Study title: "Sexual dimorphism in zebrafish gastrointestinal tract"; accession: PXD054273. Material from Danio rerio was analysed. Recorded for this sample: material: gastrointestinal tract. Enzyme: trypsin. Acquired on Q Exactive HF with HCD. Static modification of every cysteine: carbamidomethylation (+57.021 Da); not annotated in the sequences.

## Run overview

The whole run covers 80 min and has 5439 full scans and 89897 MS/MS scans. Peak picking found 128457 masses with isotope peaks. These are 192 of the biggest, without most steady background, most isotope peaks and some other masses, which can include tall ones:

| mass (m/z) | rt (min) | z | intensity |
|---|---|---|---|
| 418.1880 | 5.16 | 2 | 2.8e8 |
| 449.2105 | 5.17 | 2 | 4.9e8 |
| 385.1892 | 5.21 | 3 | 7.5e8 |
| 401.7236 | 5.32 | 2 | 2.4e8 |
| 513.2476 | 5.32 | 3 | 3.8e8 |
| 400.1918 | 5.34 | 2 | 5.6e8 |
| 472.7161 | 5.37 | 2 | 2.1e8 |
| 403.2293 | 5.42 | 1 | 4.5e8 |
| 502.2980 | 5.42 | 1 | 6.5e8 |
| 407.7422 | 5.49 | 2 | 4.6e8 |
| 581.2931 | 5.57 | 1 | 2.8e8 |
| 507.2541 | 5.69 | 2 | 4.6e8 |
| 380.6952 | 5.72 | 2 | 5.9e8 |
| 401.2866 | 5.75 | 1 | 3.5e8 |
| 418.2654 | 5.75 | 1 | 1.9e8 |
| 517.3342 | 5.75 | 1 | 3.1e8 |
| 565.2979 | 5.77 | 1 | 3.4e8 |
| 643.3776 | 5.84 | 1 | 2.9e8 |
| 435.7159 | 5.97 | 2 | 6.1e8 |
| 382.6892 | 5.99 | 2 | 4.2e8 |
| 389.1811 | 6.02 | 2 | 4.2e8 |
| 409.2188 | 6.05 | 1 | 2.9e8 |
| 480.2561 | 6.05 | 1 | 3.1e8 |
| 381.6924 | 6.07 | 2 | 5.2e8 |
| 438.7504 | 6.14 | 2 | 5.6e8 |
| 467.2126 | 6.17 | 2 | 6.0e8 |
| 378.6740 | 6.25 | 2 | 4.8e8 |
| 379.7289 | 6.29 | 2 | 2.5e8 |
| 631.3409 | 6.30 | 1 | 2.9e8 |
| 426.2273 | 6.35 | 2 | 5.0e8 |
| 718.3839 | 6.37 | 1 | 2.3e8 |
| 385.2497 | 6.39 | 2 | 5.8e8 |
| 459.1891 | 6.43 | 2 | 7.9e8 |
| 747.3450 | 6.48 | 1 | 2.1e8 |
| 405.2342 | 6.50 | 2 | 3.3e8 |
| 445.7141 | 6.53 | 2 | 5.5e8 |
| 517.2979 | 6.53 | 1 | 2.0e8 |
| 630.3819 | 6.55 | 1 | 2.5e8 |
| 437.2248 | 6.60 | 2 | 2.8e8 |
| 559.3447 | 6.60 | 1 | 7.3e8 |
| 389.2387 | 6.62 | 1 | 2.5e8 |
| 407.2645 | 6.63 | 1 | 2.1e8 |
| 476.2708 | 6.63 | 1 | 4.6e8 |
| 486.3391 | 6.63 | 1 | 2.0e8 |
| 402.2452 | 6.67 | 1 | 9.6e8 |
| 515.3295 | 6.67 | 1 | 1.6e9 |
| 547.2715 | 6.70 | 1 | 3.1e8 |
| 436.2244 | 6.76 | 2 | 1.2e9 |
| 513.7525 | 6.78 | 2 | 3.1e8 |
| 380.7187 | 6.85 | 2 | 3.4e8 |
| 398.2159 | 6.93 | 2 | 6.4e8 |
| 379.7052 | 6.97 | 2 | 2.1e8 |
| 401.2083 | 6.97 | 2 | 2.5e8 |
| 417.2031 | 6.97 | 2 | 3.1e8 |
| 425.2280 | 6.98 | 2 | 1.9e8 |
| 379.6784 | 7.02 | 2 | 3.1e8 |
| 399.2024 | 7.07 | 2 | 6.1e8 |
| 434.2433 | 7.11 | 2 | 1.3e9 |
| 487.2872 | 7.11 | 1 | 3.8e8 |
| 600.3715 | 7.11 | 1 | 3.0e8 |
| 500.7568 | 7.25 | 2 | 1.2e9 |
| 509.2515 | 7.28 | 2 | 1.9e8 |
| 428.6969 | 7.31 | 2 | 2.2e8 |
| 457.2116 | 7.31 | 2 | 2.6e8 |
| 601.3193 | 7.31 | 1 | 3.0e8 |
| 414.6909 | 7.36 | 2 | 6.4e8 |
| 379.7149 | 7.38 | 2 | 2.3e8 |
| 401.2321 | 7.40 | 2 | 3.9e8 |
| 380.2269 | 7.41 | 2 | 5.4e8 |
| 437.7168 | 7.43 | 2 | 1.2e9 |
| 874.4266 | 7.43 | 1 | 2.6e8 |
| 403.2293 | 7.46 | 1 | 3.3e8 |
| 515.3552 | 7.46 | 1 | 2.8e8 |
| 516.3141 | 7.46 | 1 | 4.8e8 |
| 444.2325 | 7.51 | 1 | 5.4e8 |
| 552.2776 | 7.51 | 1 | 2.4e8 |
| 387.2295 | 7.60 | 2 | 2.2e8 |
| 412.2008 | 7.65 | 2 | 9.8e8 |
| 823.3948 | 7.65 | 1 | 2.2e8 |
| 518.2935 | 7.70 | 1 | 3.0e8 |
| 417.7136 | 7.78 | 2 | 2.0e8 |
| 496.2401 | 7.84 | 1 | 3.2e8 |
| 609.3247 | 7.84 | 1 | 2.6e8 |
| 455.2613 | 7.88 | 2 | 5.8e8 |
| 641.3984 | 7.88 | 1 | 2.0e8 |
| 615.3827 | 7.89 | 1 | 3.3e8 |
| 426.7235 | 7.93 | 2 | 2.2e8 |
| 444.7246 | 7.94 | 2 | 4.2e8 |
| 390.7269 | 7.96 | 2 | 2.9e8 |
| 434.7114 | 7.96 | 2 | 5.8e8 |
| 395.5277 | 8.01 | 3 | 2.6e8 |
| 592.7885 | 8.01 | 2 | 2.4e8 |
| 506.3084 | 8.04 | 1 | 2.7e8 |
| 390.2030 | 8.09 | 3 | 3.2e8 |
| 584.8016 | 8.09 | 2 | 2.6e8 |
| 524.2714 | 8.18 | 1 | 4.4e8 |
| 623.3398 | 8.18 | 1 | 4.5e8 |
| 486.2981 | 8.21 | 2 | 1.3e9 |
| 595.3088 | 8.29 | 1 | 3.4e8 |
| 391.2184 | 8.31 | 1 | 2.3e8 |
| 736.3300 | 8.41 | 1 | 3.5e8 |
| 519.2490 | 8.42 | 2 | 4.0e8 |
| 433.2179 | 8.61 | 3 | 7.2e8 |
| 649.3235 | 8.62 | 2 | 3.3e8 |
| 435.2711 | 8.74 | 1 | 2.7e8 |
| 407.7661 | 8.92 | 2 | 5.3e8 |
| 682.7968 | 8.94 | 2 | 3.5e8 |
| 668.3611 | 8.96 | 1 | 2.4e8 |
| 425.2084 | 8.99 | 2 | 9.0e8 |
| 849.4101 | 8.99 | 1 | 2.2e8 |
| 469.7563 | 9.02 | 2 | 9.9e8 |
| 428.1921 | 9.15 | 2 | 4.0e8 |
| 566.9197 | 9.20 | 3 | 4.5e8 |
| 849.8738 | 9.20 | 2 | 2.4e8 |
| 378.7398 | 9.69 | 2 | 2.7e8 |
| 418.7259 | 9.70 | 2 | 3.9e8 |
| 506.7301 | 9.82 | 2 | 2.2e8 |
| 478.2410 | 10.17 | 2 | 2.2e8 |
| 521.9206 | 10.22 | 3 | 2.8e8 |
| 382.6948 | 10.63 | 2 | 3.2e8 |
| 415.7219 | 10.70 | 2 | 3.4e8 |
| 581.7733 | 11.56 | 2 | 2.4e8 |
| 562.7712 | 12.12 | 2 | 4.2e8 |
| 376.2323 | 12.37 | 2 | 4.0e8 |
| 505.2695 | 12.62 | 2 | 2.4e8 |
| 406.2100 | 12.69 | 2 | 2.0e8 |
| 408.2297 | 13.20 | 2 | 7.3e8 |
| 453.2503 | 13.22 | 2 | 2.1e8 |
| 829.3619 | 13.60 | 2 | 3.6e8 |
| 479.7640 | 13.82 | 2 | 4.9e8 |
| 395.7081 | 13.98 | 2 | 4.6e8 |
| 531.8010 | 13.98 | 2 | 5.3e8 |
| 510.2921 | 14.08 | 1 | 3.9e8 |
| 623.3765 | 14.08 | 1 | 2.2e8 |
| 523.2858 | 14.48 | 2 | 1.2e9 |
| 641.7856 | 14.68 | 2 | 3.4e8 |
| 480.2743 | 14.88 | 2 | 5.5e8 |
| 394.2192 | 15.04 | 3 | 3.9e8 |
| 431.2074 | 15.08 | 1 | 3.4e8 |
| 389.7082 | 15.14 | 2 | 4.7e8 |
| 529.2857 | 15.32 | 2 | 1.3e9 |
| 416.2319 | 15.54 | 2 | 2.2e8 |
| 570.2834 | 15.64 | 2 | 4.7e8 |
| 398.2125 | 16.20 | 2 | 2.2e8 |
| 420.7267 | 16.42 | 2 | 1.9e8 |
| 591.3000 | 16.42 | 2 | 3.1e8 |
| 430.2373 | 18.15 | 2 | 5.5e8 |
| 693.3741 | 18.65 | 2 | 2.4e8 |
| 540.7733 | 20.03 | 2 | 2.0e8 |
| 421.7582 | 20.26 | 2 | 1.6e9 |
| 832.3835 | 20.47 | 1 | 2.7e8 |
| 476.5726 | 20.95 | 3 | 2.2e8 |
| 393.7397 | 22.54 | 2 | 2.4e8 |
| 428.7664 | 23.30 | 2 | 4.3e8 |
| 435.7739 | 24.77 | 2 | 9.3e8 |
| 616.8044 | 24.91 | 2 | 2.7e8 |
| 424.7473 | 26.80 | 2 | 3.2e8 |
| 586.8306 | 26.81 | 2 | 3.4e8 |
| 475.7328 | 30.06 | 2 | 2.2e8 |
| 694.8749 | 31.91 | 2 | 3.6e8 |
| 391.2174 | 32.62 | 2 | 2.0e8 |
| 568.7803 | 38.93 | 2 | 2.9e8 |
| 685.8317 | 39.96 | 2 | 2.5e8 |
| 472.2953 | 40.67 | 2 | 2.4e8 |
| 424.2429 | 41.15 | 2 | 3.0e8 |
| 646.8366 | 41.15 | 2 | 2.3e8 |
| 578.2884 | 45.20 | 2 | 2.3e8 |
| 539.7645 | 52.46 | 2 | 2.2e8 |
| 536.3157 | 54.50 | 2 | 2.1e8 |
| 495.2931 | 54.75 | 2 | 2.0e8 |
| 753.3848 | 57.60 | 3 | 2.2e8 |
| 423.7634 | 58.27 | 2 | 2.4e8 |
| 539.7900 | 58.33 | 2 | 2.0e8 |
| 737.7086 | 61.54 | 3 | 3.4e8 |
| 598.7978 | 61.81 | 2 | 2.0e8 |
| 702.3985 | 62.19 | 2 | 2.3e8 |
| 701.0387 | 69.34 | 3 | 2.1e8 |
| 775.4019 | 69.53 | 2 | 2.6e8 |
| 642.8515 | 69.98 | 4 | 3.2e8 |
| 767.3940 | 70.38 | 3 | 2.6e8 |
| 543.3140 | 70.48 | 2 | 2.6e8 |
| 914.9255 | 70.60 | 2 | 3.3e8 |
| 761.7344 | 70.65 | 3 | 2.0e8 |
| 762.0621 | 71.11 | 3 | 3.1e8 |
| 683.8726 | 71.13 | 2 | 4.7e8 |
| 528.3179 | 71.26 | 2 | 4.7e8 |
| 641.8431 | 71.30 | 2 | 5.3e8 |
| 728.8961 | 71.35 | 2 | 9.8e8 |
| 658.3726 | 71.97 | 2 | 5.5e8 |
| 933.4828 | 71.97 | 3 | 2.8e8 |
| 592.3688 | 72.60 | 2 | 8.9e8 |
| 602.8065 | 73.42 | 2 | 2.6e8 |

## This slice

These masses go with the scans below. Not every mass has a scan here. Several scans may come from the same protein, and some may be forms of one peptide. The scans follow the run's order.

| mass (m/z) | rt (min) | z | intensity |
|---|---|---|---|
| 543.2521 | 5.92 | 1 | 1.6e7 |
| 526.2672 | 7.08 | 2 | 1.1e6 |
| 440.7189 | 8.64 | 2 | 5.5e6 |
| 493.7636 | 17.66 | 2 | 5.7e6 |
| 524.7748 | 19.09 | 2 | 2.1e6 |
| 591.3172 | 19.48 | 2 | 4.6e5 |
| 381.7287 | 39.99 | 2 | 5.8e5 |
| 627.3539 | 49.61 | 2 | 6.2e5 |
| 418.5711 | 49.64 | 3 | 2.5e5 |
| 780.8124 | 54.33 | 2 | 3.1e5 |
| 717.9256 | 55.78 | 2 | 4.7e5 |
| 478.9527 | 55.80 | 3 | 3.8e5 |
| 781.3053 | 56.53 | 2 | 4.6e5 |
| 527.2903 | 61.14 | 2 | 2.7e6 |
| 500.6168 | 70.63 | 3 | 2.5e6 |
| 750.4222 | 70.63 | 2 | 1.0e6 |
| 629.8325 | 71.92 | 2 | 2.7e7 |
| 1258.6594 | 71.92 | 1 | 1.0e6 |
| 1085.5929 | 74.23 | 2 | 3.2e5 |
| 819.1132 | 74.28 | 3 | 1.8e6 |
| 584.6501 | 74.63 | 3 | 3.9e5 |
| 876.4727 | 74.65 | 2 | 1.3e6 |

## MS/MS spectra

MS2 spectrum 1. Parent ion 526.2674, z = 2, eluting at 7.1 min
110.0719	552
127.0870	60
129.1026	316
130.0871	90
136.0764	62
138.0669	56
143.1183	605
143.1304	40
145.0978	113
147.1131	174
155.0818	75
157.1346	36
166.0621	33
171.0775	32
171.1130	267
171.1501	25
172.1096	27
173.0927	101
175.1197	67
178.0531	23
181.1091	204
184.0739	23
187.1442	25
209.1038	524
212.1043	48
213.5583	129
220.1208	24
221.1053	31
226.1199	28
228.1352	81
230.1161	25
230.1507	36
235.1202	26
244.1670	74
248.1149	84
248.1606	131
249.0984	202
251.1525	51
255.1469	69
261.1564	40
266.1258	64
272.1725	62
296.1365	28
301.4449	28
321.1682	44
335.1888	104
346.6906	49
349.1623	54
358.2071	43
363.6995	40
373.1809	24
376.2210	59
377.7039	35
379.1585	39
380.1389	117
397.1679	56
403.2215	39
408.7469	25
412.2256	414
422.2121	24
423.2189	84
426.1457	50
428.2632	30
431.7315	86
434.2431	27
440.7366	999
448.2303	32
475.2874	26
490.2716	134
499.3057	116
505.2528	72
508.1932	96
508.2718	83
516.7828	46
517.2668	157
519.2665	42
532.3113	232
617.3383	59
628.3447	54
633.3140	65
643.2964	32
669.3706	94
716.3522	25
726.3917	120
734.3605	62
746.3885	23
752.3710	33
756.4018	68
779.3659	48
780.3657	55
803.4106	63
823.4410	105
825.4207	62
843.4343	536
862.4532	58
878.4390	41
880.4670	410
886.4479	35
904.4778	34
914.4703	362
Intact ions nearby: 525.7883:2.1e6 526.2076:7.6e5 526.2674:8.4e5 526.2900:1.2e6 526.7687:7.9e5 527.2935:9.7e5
Labelled peaks:
* 110.0719 = immonium H
* 175.1197 = y1+
* 181.1091 = a2+
* 209.1038 = b2+
* 228.1352 = internal AGV
* 255.1469 = y2-NH3+
* 272.1725 = y2+
* 296.1365 = b3+
* 428.2632 = y4+
* 517.2668 = prec-H2O++
* 628.3447 = y6+
* 752.3710 = a8+
* 756.4018 = y7+
* 780.3657 = b8+
* 825.4207 = y8-H2O+
* 843.4343 = y8+
* 914.4703 = y9+
Leading candidate: HASQEAGVPR
Probability: 0.99
Protein: Patatin-like phospholipase domain containing 7a (pnpla7a, A1L2A9)

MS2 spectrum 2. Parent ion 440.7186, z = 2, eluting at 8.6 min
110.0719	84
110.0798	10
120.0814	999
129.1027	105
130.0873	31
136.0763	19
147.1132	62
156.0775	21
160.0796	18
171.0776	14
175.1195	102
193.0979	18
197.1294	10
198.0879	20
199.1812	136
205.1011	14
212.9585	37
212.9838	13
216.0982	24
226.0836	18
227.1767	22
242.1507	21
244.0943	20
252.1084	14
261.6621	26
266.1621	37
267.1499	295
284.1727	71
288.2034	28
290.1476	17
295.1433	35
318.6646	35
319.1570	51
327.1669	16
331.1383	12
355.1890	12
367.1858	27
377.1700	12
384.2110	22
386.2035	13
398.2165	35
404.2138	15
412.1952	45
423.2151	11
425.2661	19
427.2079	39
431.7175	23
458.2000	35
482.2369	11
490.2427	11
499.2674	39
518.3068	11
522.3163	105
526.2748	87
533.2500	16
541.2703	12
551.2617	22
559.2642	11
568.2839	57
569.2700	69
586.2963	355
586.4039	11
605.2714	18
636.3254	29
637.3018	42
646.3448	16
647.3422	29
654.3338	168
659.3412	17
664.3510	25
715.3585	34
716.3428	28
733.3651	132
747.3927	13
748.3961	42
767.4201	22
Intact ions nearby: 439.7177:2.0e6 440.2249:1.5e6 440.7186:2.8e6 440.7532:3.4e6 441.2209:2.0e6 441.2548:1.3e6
Labelled peaks:
* 110.0719 = immonium H
* 120.0814 = immonium F
* 129.1027 = y1-H2O+
* 130.0873 = y1-NH3+
* 147.1132 = y1+
* 198.0879 = internal TN-H2O
* 216.0982 = internal TN
* 252.1084 = internal NH
* 266.1621 = y2-H2O+
* 267.1499 = a2+
* 284.1727 = y2+
* 295.1433 = b2+
* 367.1858 = y6++
* 398.2165 = y3+
* 431.7175 = prec-H2O++
* 482.2369 = y4-NH3+
* 499.2674 = y4+
* 568.2839 = y5-H2O+
* 569.2700 = y5-NH3+
* 586.2963 = y5+
* 715.3585 = y6-H2O+
* 716.3428 = y6-NH3+
* 733.3651 = y6+
Leading candidate: FFSTNHK
Probability: 0.99
Protein: Cytochrome c oxidase subunit 1 (mt-co1, Q9MIY8)

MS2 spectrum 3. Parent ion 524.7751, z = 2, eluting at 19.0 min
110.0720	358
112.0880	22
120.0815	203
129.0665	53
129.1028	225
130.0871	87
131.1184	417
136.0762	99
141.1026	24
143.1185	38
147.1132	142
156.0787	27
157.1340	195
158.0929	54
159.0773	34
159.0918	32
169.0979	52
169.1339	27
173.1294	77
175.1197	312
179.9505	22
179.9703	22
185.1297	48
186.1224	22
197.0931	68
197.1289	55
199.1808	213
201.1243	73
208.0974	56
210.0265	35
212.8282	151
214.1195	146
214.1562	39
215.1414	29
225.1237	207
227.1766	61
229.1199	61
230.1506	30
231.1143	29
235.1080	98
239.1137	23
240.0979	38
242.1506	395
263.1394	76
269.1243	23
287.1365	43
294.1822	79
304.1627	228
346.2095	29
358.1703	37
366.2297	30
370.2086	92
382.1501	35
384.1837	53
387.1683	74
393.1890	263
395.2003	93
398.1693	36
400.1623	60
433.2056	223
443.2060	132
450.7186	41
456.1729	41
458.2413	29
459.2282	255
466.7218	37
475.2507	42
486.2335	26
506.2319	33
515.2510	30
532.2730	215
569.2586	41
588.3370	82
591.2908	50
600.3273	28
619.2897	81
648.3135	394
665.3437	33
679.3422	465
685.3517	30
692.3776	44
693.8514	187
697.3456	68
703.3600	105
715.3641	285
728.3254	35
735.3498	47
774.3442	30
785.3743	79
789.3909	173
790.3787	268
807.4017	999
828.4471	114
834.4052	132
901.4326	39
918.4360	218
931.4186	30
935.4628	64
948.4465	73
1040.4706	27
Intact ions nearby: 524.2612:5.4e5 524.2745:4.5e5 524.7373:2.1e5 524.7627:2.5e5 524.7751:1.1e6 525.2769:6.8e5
Labelled peaks:
* 112.0880 = immonium R-NH3
* 120.0815 = immonium F
* 158.0929 = y1-NH3+
* 175.1197 = y1+
* 201.1243 = internal VE-CO
* 214.1562 = a2+
* 225.1237 = b2-NH3+
* 229.1199 = internal VE
* 242.1506 = b2+
* 287.1365 = y2-NH3+
* 304.1627 = y2+
* 370.2086 = b3+
* 395.2003 = y6-H2O++
* 433.2056 = y3+
* 459.2282 = y7-H2O++
* 515.2510 = y4-NH3+
* 532.2730 = y4+
* 679.3422 = y5+
* 789.3909 = y6-H2O+
* 790.3787 = y6-NH3+
* 807.4017 = y6+
* 918.4360 = y7-NH3+
* 935.4628 = y7+
Leading candidate: LQQFVEER
Probability: 0.99
Protein: Patatin-like phospholipase domain containing 7a (pnpla7a, A1L2A9)
Probably mixed in: VNMDLEQAK/2 at m/z 524.26, with y1+ 147.1132, b2+ 214.1195, y3+ 346.2095, y4+ 475.2507, y5+ 588.3370, y6+ 703.3600, y7+ 834.4052, y8+ 948.4465

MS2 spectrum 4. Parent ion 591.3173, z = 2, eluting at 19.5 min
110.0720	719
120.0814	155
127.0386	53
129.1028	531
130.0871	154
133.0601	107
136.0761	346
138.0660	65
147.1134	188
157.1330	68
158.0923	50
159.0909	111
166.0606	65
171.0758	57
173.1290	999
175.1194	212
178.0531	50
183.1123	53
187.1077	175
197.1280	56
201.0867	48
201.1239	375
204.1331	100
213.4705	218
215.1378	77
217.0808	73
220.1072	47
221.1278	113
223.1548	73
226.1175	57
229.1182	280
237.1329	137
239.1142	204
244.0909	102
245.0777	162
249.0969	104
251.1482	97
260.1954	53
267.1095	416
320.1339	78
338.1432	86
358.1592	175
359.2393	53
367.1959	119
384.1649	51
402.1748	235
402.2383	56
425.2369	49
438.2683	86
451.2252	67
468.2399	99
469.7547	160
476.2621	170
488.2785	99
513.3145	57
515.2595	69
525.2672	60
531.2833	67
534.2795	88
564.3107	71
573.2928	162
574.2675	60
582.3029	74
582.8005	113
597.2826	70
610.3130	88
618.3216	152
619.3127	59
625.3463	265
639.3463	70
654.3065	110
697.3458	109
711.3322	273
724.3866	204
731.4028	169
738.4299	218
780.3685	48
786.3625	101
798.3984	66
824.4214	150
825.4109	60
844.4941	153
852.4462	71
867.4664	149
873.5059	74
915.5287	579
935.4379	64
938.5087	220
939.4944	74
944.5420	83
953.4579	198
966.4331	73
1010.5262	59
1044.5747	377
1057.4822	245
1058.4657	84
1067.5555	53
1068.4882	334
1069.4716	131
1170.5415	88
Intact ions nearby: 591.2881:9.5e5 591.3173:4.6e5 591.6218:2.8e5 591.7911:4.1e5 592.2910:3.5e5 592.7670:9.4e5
Labelled peaks:
* 110.0720 = immonium H
* 158.0923 = y1-NH3+
* 175.1194 = y1+
* 239.1142 = a2+
* 249.0969 = b2-H2O+
* 267.1095 = b2+
* 320.1339 = b3-H2O+
* 338.1432 = b3+
* 402.2383 = y3+
* 451.2252 = b4+
* 531.2833 = y4+
* 564.3107 = b5+
* 582.3029 = prec-H2O++
* 582.8005 = prec-NH3++
* 618.3216 = y5+
* 731.4028 = y6+
* 844.4941 = y7+
* 915.5287 = y8+
* 1044.5747 = y9+
Leading candidate: HEALLSEVQR
Probability: 0.99
Protein: SUN domain-containing protein 1 (sun1b, E7EZV6)
Probably mixed in: IDEINETYGK/2 at m/z 591.29, with y1+ 147.1134, y2+ 204.1331, b2+ 229.1182, b3+ 358.1592, y3+ 367.1959, y6+ 711.3322, y8+ 953.4579, y9+ 1068.4882

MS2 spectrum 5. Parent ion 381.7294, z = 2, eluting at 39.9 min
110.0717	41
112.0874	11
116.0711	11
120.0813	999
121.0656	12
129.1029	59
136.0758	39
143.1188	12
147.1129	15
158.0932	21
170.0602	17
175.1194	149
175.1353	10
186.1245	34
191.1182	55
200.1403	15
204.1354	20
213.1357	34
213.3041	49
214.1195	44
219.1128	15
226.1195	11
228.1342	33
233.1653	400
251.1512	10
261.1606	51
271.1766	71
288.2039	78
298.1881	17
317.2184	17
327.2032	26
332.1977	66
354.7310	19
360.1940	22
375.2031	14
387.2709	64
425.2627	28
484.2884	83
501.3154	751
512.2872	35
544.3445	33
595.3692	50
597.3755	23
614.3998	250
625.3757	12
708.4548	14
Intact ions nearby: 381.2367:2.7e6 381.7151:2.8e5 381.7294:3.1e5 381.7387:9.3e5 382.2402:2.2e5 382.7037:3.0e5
Labelled peaks: none
Leading candidate: no peptide assigned

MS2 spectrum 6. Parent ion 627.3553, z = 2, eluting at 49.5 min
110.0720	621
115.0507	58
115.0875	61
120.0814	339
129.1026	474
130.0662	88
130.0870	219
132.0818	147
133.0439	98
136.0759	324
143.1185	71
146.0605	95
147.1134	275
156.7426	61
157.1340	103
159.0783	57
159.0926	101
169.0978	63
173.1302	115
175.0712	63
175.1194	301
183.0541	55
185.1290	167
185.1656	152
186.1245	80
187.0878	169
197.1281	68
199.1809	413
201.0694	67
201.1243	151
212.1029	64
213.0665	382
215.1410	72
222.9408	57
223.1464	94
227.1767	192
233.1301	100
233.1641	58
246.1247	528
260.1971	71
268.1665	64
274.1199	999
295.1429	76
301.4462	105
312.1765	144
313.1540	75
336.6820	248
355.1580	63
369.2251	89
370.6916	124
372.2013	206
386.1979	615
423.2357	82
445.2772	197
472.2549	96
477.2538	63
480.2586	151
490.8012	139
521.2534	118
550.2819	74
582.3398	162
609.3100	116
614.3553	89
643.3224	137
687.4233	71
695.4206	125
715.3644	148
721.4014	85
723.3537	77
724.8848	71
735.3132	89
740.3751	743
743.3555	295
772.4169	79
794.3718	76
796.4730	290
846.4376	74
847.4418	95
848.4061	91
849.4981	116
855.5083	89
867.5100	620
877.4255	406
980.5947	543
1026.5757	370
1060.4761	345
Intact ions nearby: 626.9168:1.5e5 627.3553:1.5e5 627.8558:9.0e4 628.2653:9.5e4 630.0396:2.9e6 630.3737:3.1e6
Labelled peaks:
* 110.0720 = immonium H
* 129.1026 = y1-H2O+
* 130.0870 = y1-NH3+
* 147.1134 = y1+
* 159.0926 = immonium W
* 246.1247 = a2+
* 260.1971 = y2+
* 274.1199 = b2+
* 423.2357 = internal ATLH
* 445.2772 = y5+
* 472.2549 = internal WLAT
* 490.8012 = y10++
* 582.3398 = y6+
* 695.4206 = y7+
* 796.4730 = y8+
* 849.4981 = y9-H2O+
* 867.5100 = y9+
* 980.5947 = y10+
Leading candidate: SWLATLHGGAIK
Probability: 0.99
Protein: Cytochrome c oxidase subunit 1 (mt-co1, Q9MIY8)

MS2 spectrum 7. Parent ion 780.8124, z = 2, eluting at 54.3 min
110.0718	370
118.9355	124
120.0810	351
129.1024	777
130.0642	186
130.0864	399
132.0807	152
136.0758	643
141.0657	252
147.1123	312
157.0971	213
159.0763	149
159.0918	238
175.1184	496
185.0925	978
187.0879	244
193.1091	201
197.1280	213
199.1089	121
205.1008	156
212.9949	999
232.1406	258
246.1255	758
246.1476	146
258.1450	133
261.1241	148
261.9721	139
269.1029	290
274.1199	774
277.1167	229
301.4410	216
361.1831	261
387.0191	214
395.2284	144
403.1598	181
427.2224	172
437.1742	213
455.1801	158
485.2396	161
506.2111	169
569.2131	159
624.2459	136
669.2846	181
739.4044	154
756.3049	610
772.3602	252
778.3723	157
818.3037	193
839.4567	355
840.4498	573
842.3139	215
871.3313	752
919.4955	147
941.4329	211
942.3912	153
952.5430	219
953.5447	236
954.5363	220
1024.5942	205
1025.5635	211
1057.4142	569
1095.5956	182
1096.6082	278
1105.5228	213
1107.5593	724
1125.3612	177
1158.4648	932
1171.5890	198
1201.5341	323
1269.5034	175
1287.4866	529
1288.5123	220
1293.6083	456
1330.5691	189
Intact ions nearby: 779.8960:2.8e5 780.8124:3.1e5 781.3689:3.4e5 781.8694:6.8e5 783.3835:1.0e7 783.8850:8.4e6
Labelled peaks:
* 136.0758 = immonium Y
* 159.0918 = immonium W
* 175.1184 = y1+
* 232.1406 = y2+
* 246.1255 = a2+
* 274.1199 = b2+
* 403.1598 = b3+
* 506.2111 = y4+
* 669.2846 = y5+
* 756.3049 = y6+
* 871.3313 = y7+
* 1057.4142 = y8+
* 1158.4648 = y9+
* 1269.5034 = y10-H2O+
* 1287.4866 = y10+
Leading candidate: SWETWDSYCNGR
Probability: 0.99
Protein: lysozyme (lyz, Q90YS5)

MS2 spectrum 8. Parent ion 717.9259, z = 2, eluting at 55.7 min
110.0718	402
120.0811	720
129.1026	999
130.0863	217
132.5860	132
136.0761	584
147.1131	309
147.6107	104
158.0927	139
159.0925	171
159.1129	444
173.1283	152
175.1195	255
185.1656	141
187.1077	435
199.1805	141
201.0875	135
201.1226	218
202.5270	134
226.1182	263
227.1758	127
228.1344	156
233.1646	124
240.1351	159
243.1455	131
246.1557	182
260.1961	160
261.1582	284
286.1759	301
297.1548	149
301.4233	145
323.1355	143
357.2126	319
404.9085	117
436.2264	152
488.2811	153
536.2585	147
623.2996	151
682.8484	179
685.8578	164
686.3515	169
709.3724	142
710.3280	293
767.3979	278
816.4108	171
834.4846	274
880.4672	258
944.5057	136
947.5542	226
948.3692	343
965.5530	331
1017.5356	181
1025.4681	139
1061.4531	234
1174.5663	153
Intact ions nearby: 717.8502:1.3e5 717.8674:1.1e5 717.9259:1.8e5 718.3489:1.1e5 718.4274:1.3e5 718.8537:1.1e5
Labelled peaks:
* 110.0718 = immonium H
* 159.1129 = a2+
* 187.1077 = b2+
* 260.1961 = y2+
* 286.1759 = b3+
* 357.2126 = b4+
* 436.2264 = internal ALHN
* 488.2811 = y4+
* 834.4846 = b8+
* 965.5530 = y8+
Leading candidate: SVVALHNLINNKI
Probability: 0.99
Protein: 26S proteasome non-ATPase regulatory subunit 7 (psmd7, Q7ZYX7)

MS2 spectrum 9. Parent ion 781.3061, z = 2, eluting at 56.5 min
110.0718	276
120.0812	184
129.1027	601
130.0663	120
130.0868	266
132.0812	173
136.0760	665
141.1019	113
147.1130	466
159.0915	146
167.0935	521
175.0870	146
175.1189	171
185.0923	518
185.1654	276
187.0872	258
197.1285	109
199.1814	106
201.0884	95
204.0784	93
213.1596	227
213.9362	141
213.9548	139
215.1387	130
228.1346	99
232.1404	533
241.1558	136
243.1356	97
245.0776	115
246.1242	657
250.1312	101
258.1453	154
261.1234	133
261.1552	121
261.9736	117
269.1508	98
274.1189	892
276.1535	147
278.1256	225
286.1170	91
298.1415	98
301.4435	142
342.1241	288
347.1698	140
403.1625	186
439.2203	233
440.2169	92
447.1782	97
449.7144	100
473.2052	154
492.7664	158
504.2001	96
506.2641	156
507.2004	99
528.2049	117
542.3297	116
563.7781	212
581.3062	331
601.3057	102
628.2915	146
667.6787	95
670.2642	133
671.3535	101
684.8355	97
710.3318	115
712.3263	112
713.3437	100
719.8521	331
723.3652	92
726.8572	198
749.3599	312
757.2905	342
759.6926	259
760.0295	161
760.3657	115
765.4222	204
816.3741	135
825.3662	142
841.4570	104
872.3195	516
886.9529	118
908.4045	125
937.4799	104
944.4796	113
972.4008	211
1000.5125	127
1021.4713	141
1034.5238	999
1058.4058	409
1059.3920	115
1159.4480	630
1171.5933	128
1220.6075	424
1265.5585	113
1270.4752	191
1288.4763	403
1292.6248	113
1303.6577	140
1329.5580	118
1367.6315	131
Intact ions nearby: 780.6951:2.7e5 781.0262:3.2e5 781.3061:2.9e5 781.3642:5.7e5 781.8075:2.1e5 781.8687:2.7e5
Compared with scan 7, the neutral mass is about 0.99 Da heavier. The peaks in common include that scan's b2+, b3+, y1+ and y2+. Moved by the same mass: scan 7's y4+ to 507.2004, y5+ to 670.2642, y6+ to 757.2905, y7+ to 872.3195, y8+ to 1058.4058.
Labelled peaks:
* 136.0760 = immonium Y
* 159.0915 = immonium W
* 175.1189 = y1+
* 232.1404 = y2+
* 246.1242 = a2+
* 274.1189 = b2+
* 347.1698 = y3+
* 403.1625 = b3+
* 504.2001 = b4+
* 507.2004 = y4+
* 670.2642 = y5+
* 757.2905 = y6+
* 872.3195 = y7+
* 1058.4058 = y8+
* 1159.4480 = y9+
* 1270.4752 = y10-H2O+
* 1288.4763 = y10+
Leading candidate: SWETWDSYCN(deam)GR
Probability: 0.99
Protein: lysozyme (lyz, Q90YS5)

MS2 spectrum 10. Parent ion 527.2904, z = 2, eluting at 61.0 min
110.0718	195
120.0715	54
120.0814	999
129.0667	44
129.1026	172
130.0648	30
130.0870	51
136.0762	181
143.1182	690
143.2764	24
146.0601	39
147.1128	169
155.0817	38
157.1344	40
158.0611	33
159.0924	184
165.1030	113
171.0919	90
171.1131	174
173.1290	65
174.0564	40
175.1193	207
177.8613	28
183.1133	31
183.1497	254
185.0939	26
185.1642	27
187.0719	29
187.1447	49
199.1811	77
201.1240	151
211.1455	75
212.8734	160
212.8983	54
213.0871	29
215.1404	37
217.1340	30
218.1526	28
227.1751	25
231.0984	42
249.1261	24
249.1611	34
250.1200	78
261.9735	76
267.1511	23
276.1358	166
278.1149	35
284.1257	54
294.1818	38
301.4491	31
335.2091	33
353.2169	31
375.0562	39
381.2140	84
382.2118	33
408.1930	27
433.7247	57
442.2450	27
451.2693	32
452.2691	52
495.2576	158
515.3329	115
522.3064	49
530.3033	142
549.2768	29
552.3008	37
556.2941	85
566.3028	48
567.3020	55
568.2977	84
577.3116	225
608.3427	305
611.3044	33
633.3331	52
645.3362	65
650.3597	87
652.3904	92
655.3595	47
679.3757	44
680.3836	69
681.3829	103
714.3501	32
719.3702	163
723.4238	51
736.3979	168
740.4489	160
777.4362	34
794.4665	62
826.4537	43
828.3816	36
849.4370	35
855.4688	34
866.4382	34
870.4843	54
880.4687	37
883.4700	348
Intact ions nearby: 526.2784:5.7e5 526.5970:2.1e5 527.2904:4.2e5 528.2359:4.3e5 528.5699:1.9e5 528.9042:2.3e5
Labelled peaks:
* 120.0814 = immonium F
* 129.1026 = y1-H2O+
* 130.0870 = y1-NH3+
* 143.1182 = a2+
* 147.1128 = y1+
* 171.1131 = b2+
* 294.1818 = y2+
* 381.2140 = y3+
* 433.7247 = y7-NH3++
* 495.2576 = y4+
* 608.3427 = y5+
* 655.3595 = b6-H2O+
* 719.3702 = y6-NH3+
* 736.3979 = y6+
* 866.4382 = y7-NH3+
* 883.4700 = y7+
Leading candidate: GIFQINSFK
Probability: 0.99
Protein: lysozyme (lyz, Q90YS5)

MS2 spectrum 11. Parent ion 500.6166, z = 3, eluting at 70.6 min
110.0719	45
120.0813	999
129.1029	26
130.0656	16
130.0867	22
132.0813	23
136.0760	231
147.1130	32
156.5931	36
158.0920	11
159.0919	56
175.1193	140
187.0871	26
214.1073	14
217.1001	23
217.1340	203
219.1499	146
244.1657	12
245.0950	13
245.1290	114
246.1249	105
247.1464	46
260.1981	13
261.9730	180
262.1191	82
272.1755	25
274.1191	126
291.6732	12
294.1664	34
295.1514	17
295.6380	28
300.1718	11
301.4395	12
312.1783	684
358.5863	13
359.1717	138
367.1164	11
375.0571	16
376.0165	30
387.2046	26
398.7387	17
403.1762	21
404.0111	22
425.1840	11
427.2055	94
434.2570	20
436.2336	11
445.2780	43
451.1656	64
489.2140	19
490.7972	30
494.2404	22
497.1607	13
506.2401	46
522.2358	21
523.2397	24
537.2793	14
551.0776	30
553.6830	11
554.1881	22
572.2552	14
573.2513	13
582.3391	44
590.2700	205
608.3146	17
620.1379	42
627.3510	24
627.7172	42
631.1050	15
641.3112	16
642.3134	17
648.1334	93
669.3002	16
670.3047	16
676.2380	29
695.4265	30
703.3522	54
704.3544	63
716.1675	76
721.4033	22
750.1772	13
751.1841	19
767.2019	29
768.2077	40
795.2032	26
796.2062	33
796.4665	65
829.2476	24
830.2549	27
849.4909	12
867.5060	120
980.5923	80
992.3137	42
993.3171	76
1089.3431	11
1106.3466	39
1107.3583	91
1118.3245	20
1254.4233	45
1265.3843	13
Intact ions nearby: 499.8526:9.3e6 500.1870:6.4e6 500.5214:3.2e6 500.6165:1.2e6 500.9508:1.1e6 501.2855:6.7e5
Compared with scan 6, this peptide measures about 246.13 Da heavier. Recurring here: that scan's y2+, y5+, y6+, y7+, y8+, y9+, y10+ and y10++.
Labelled peaks:
* 110.0719 = immonium H
* 120.0813 = immonium F
* 129.1029 = y1-H2O+
* 130.0867 = y1-NH3+
* 147.1130 = y1+
* 159.0919 = immonium W
* 219.1499 = a2+
* 247.1464 = b2+
* 260.1981 = y2+
* 291.6732 = y6++
* 387.2046 = internal SWL
* 398.7387 = y8++
* 434.2570 = y9++
* 445.2780 = y5+
* 490.7972 = y10++
* 582.3391 = y6+
* 627.3510 = y12++
* 695.4265 = y7+
* 796.4665 = y8+
* 849.4909 = y9-H2O+
* 867.5060 = y9+
* 980.5923 = y10+
Leading candidate: VFSWLATLHGGAIK
Probability: 0.99
Protein: Cytochrome c oxidase subunit 1 (mt-co1, Q9MIY8)

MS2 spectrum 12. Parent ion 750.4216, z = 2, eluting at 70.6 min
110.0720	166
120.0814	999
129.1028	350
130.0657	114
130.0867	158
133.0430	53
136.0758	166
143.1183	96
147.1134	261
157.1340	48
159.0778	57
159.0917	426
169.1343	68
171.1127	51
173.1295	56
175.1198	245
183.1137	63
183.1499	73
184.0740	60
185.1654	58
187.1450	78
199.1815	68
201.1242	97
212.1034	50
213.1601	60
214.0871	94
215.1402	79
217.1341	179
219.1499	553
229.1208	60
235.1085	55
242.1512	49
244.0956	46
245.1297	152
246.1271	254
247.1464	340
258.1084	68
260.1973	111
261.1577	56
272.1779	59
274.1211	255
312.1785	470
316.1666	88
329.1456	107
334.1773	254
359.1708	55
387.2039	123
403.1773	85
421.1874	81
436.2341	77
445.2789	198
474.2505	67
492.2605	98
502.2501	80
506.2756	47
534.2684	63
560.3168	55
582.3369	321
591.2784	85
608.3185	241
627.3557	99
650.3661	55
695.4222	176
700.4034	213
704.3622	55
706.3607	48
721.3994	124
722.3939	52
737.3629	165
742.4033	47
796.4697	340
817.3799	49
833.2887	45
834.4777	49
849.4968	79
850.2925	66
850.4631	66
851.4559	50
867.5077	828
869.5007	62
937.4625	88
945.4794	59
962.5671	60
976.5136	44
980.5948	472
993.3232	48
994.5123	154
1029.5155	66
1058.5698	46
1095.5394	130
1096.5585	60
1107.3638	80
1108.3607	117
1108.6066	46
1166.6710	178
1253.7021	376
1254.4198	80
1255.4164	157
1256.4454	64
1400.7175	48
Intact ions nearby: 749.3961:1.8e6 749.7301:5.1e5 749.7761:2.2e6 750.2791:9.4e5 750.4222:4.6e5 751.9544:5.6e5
Same neutral mass as scan 11, at another charge and at about the same time. The peaks in common include that scan's y2+, y5+, y6+, y7+, y8+, y9+, y10+ and y12++.
Labelled peaks:
* 110.0720 = immonium H
* 120.0814 = immonium F
* 129.1028 = y1-H2O+
* 130.0867 = y1-NH3+
* 147.1134 = y1+
* 159.0917 = immonium W
* 187.1450 = internal TL-CO
* 215.1402 = internal TL
* 219.1499 = a2+
* 235.1085 = internal FS
* 242.1512 = internal GAI
* 247.1464 = b2+
* 260.1973 = y2+
* 274.1211 = internal SW
* 316.1666 = b3-H2O+
* 334.1773 = b3+
* 387.2039 = internal SWL
* 403.1773 = internal FSW-H2O
* 421.1874 = internal FSW
* 445.2789 = y5+
* 502.2501 = b4-H2O+
* 582.3369 = y6+
* 627.3557 = y12++
* 695.4222 = y7+
* 796.4697 = y8+
* 849.4968 = y9-H2O+
* 867.5077 = y9+
* 980.5948 = y10+
* 1166.6710 = y11+
* 1253.7021 = y12+
Leading candidate: VFSWLATLHGGAIK
Probability: 0.99
Protein: Cytochrome c oxidase subunit 1 (mt-co1, Q9MIY8)

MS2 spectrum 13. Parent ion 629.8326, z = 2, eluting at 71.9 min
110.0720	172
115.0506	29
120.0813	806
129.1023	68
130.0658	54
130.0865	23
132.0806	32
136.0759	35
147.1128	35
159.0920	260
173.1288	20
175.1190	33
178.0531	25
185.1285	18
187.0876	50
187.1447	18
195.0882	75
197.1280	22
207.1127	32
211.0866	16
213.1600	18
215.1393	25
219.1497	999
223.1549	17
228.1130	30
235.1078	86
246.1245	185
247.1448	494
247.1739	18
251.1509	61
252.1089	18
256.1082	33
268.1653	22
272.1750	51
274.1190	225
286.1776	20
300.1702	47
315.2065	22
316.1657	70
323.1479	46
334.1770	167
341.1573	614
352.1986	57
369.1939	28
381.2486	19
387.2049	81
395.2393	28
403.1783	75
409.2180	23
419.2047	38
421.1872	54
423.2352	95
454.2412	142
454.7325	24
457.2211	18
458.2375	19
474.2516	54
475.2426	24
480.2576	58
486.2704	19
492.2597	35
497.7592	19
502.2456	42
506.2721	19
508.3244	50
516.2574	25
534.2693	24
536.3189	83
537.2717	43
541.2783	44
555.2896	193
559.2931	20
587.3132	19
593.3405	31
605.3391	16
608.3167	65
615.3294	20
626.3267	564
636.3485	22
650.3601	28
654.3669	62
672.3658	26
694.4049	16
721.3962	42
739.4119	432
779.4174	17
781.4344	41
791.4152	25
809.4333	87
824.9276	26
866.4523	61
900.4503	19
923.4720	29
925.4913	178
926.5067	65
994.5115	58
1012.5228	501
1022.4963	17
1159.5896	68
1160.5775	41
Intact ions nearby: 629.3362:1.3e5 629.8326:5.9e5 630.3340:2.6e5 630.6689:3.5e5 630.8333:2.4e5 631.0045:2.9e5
Compared with scan 11, this peptide measures about 241.18 Da lighter. Shared peaks include scan 11's b2+. Moved by the same mass: scan 11's y6+ to 341.1573 (y4+ here), y7+ to 454.2412 (y5+ here), y8+ to 555.2896 (y6+ here), y9+ to 626.3267 (y7+ here), y10+ to 739.4119 (y8+ here).
Labelled peaks:
* 110.0720 = immonium H
* 115.0506 = internal GG
* 120.0813 = immonium F
* 159.0920 = immonium W
* 185.1285 = internal LA
* 187.1447 = internal TL-CO
* 195.0882 = internal HG
* 197.1280 = internal TL-H2O
* 207.1127 = internal FS-CO
* 215.1393 = internal TL
* 219.1497 = a2+
* 223.1549 = internal LH-CO
* 235.1078 = internal FS
* 246.1245 = internal SW-CO
* 247.1448 = b2+
* 251.1509 = internal LH
* 252.1089 = internal HGG
* 256.1082 = internal SW-H2O
* 268.1653 = internal LAT-H2O
* 272.1750 = internal WL-CO
* 274.1190 = internal SW
* 286.1776 = internal LAT
* 300.1702 = internal WL
* 316.1657 = b3-H2O+
* 323.1479 = y4-H2O+
* 334.1770 = b3+
* 341.1573 = y4+
* 352.1986 = internal TLH
* 369.1939 = internal SWL-H2O
* 387.2049 = internal SWL
* 403.1783 = internal FSW-H2O
* 409.2180 = internal TLHG
* 421.1872 = internal FSW
* 423.2352 = internal ATLH
* 454.2412 = y5+
* 458.2375 = internal SWLA
* 497.7592 = y10-H2O++
* 502.2456 = b4-H2O+
* 534.2693 = internal FSWL
* 555.2896 = y6+
* 608.3167 = y7-H2O+
* 615.3294 = b5-H2O+
* 626.3267 = y7+
* 721.3962 = y8-H2O+
* 739.4119 = y8+
* 925.4913 = y9+
* 994.5115 = y10-H2O+
* 1012.5228 = y10+
* 1159.5896 = y11+
Leading candidate: VFSWLATLHGGA
Probability: 0.99
Protein: Cytochrome c oxidase subunit 1 (mt-co1, Q9MIY8)

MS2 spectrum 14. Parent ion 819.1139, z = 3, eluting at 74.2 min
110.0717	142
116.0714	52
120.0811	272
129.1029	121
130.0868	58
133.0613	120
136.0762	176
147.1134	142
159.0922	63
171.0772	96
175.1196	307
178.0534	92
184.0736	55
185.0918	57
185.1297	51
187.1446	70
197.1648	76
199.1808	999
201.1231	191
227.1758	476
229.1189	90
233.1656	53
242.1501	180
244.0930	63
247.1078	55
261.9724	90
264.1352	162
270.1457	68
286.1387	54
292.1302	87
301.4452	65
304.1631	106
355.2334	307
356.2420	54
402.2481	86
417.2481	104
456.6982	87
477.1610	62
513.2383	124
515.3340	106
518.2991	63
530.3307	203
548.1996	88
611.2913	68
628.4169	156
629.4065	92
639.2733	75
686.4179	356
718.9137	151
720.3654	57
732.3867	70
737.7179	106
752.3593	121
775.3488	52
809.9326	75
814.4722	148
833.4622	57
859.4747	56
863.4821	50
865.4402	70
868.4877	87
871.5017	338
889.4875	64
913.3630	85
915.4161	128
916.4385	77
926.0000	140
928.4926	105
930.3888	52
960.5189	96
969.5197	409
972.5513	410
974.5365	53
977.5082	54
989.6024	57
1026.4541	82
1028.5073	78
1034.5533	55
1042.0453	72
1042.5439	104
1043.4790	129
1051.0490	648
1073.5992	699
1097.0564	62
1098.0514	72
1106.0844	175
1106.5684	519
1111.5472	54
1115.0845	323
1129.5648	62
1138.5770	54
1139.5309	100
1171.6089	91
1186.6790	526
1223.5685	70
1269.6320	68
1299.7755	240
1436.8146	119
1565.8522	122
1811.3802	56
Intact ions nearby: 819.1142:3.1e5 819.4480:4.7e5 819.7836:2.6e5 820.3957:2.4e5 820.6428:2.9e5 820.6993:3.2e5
Labelled peaks:
* 110.0717 = immonium H
* 136.0762 = immonium Y
* 175.1196 = y1+
* 199.1808 = a2+
* 201.1231 = internal VE-CO
* 227.1758 = b2+
* 229.1189 = internal VE
* 242.1501 = internal LQ
* 264.1352 = internal QY-CO
* 286.1387 = internal DAV
* 292.1302 = internal QY
* 304.1631 = y2+
* 355.2334 = b3+
* 417.2481 = y3+
* 518.2991 = b4+
* 530.3307 = y4+
* 629.4065 = y5+
* 686.4179 = y6+
* 718.9137 = y13++
* 720.3654 = b6+
* 814.4722 = y7+
* 859.4747 = y16-H2O++
* 868.4877 = y16++
* 871.5017 = y8+
* 926.0000 = y17++
* 960.5189 = y18-H2O++
* 969.5197 = y18++
* 972.5513 = y9+
* 1042.0453 = y19-H2O++
* 1042.5439 = y19-NH3++
* 1051.0490 = y19++
* 1073.5992 = y10+
* 1106.0844 = y20-H2O++
* 1106.5684 = y20-NH3++
* 1115.0845 = y20++
* 1139.5309 = b10-NH3+
* 1171.6089 = y21++
* 1186.6790 = y11+
* 1269.6320 = b11+
* 1299.7755 = y12+
* 1436.8146 = y13+
* 1565.8522 = y14+
Leading candidate: LLQYSDAVEHLLTTGQGVILER
Probability: 0.99
Protein: NADH dehydrogenase [ubiquinone] 1 alpha subcomplex subunit 10, mitochondrial (ndufa10, Q6PBM0)

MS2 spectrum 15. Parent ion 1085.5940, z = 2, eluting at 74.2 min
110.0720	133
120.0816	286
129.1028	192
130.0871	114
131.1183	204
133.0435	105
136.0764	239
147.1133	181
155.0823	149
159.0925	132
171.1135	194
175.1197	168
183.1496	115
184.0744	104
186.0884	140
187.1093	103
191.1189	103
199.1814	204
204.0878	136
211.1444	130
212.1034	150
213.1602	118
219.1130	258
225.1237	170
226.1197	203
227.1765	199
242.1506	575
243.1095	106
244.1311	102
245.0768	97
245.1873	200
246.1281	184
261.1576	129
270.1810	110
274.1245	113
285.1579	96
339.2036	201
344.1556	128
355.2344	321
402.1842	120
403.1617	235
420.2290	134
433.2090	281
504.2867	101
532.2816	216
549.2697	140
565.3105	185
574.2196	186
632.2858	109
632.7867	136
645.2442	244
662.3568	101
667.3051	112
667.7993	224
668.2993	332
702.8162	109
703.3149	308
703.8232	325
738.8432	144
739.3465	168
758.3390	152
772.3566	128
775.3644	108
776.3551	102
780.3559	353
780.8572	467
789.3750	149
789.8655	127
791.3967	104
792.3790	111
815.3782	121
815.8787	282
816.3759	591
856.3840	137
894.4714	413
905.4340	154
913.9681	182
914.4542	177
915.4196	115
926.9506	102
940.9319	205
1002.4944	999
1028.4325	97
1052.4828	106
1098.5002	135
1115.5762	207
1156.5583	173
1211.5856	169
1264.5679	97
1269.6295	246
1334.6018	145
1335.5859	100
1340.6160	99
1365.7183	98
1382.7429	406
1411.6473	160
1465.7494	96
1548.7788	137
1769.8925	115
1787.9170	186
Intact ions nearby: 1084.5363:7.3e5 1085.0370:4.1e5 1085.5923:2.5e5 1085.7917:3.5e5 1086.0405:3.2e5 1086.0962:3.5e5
Against scan 14, the neutral mass is about 285.15 Da lighter. The peaks in common include that scan's b2+, b3+ and b11+. Shifted by that mass: that scan's y4+ to 245.1873 (y2+ here).
Labelled peaks:
* 110.0720 = immonium H
* 136.0764 = immonium Y
* 199.1814 = a2+
* 227.1765 = b2+
* 243.1095 = internal GQG
* 245.1873 = y2+
* 270.1810 = internal GVI
* 285.1579 = internal QGV
* 344.1556 = internal TGQG
* 355.2344 = b3+
* 791.3967 = b7+
* 913.9681 = b17++
* 1002.4944 = b9-NH3+
* 1156.5583 = b10+
* 1269.6295 = b11+
* 1365.7183 = b12-NH3+
* 1382.7429 = b12+
* 1465.7494 = b13-H2O+
* 1769.8925 = b16+
Leading candidate: LLQYSDAVEHLLTTGQGVIL
Probability: 0.80
Protein: NADH dehydrogenase [ubiquinone] 1 alpha subcomplex subunit 10, mitochondrial (ndufa10, Q6PBM0), if the peptide is right

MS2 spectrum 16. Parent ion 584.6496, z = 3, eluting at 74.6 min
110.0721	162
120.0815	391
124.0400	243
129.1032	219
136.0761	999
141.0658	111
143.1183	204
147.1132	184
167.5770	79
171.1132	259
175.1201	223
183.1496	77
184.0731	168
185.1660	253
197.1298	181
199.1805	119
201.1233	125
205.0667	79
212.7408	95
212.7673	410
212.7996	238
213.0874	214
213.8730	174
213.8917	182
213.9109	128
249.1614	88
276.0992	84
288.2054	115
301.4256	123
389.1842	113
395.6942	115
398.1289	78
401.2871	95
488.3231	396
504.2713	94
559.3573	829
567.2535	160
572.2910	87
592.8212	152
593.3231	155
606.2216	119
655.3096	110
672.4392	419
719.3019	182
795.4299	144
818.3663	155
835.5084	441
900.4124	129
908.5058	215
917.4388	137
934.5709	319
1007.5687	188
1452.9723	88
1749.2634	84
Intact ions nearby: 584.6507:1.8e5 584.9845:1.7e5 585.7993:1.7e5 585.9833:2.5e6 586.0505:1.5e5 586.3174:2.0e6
Labelled peaks:
* 136.0761 = immonium Y
* 175.1201 = y1+
* 201.1233 = internal SL
* 276.0992 = internal QM(ox)
* 288.2054 = y2+
* 389.1842 = internal QM(ox)L
* 401.2871 = y3+
* 488.3231 = y4+
* 559.3573 = y5+
* 606.2216 = b5+
* 655.3096 = b6-CH4SO+
* 672.4392 = y6+
* 719.3019 = b6+
* 818.3663 = b7+
* 835.5084 = y7+
* 900.4124 = b8-NH3+
* 917.4388 = b8+
* 934.5709 = y8+
Leading candidate: TNDQM(ox)LVVYLASLIR
Probability: 0.99
Protein: 26S proteasome non-ATPase regulatory subunit 7 (psmd7, Q7ZYX7)

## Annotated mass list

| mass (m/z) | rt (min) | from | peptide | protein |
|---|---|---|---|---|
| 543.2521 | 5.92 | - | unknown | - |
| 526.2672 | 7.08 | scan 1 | HASQEAGVPR | pnpla7a |
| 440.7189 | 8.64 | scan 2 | FFSTNHK | mt-co1 |
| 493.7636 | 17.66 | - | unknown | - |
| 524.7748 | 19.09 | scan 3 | LQQFVEER | pnpla7a |
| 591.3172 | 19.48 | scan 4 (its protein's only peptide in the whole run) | HEALLSEVQR | sun1b (rests on one peptide) |
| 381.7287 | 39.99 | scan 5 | unknown | - |
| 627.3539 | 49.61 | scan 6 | SWLATLHGGAIK | mt-co1 |
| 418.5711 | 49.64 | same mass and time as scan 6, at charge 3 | SWLATLHGGAIK | mt-co1 |
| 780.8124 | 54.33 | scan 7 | SWETWDSYCNGR | lyz |
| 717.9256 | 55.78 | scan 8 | SVVALHNLINNKI | psmd7 |
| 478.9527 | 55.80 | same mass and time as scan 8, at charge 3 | SVVALHNLINNKI | psmd7 |
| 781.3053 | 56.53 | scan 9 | SWETWDSYCN(deam)GR | lyz |
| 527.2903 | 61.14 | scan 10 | GIFQINSFK | lyz |
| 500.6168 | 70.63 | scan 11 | VFSWLATLHGGAIK | mt-co1 |
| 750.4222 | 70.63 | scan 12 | VFSWLATLHGGAIK | mt-co1 |
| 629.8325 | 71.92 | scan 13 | VFSWLATLHGGA | mt-co1 |
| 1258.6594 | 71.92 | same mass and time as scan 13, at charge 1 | VFSWLATLHGGA | mt-co1 |
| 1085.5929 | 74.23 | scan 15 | LLQYSDAVEHLLTTGQGVIL (uncertain) | ndufa10, if the peptide is right |
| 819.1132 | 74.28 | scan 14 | LLQYSDAVEHLLTTGQGVILER | ndufa10 |
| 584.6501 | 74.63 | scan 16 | TNDQM(ox)LVVYLASLIR | psmd7 |
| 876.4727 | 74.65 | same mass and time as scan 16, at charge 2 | TNDQM(ox)LVVYLASLIR | psmd7 |

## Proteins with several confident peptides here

- Scans 1 and 3: 2 peptides of Patatin-like phospholipase domain containing 7a (pnpla7a, A1L2A9). These scans cover residues 22-29 and 62-71 of its 328 residues.
- Scans 2, 6, 11, 12 and 13: 4 peptides of Cytochrome c oxidase subunit 1 (mt-co1, Q9MIY8). These scans cover residues 7-13 and 320-333 of its 516 residues.
- Scans 7, 9 and 10: 2 peptides of lysozyme (lyz, Q90YS5). These scans cover residues 71-79 and 122-133 of its 151 residues.
- Scans 8 and 16: 2 peptides of 26S proteasome non-ATPase regulatory subunit 7 (psmd7, Q7ZYX7). These scans cover residues 253-280 of its 327 residues.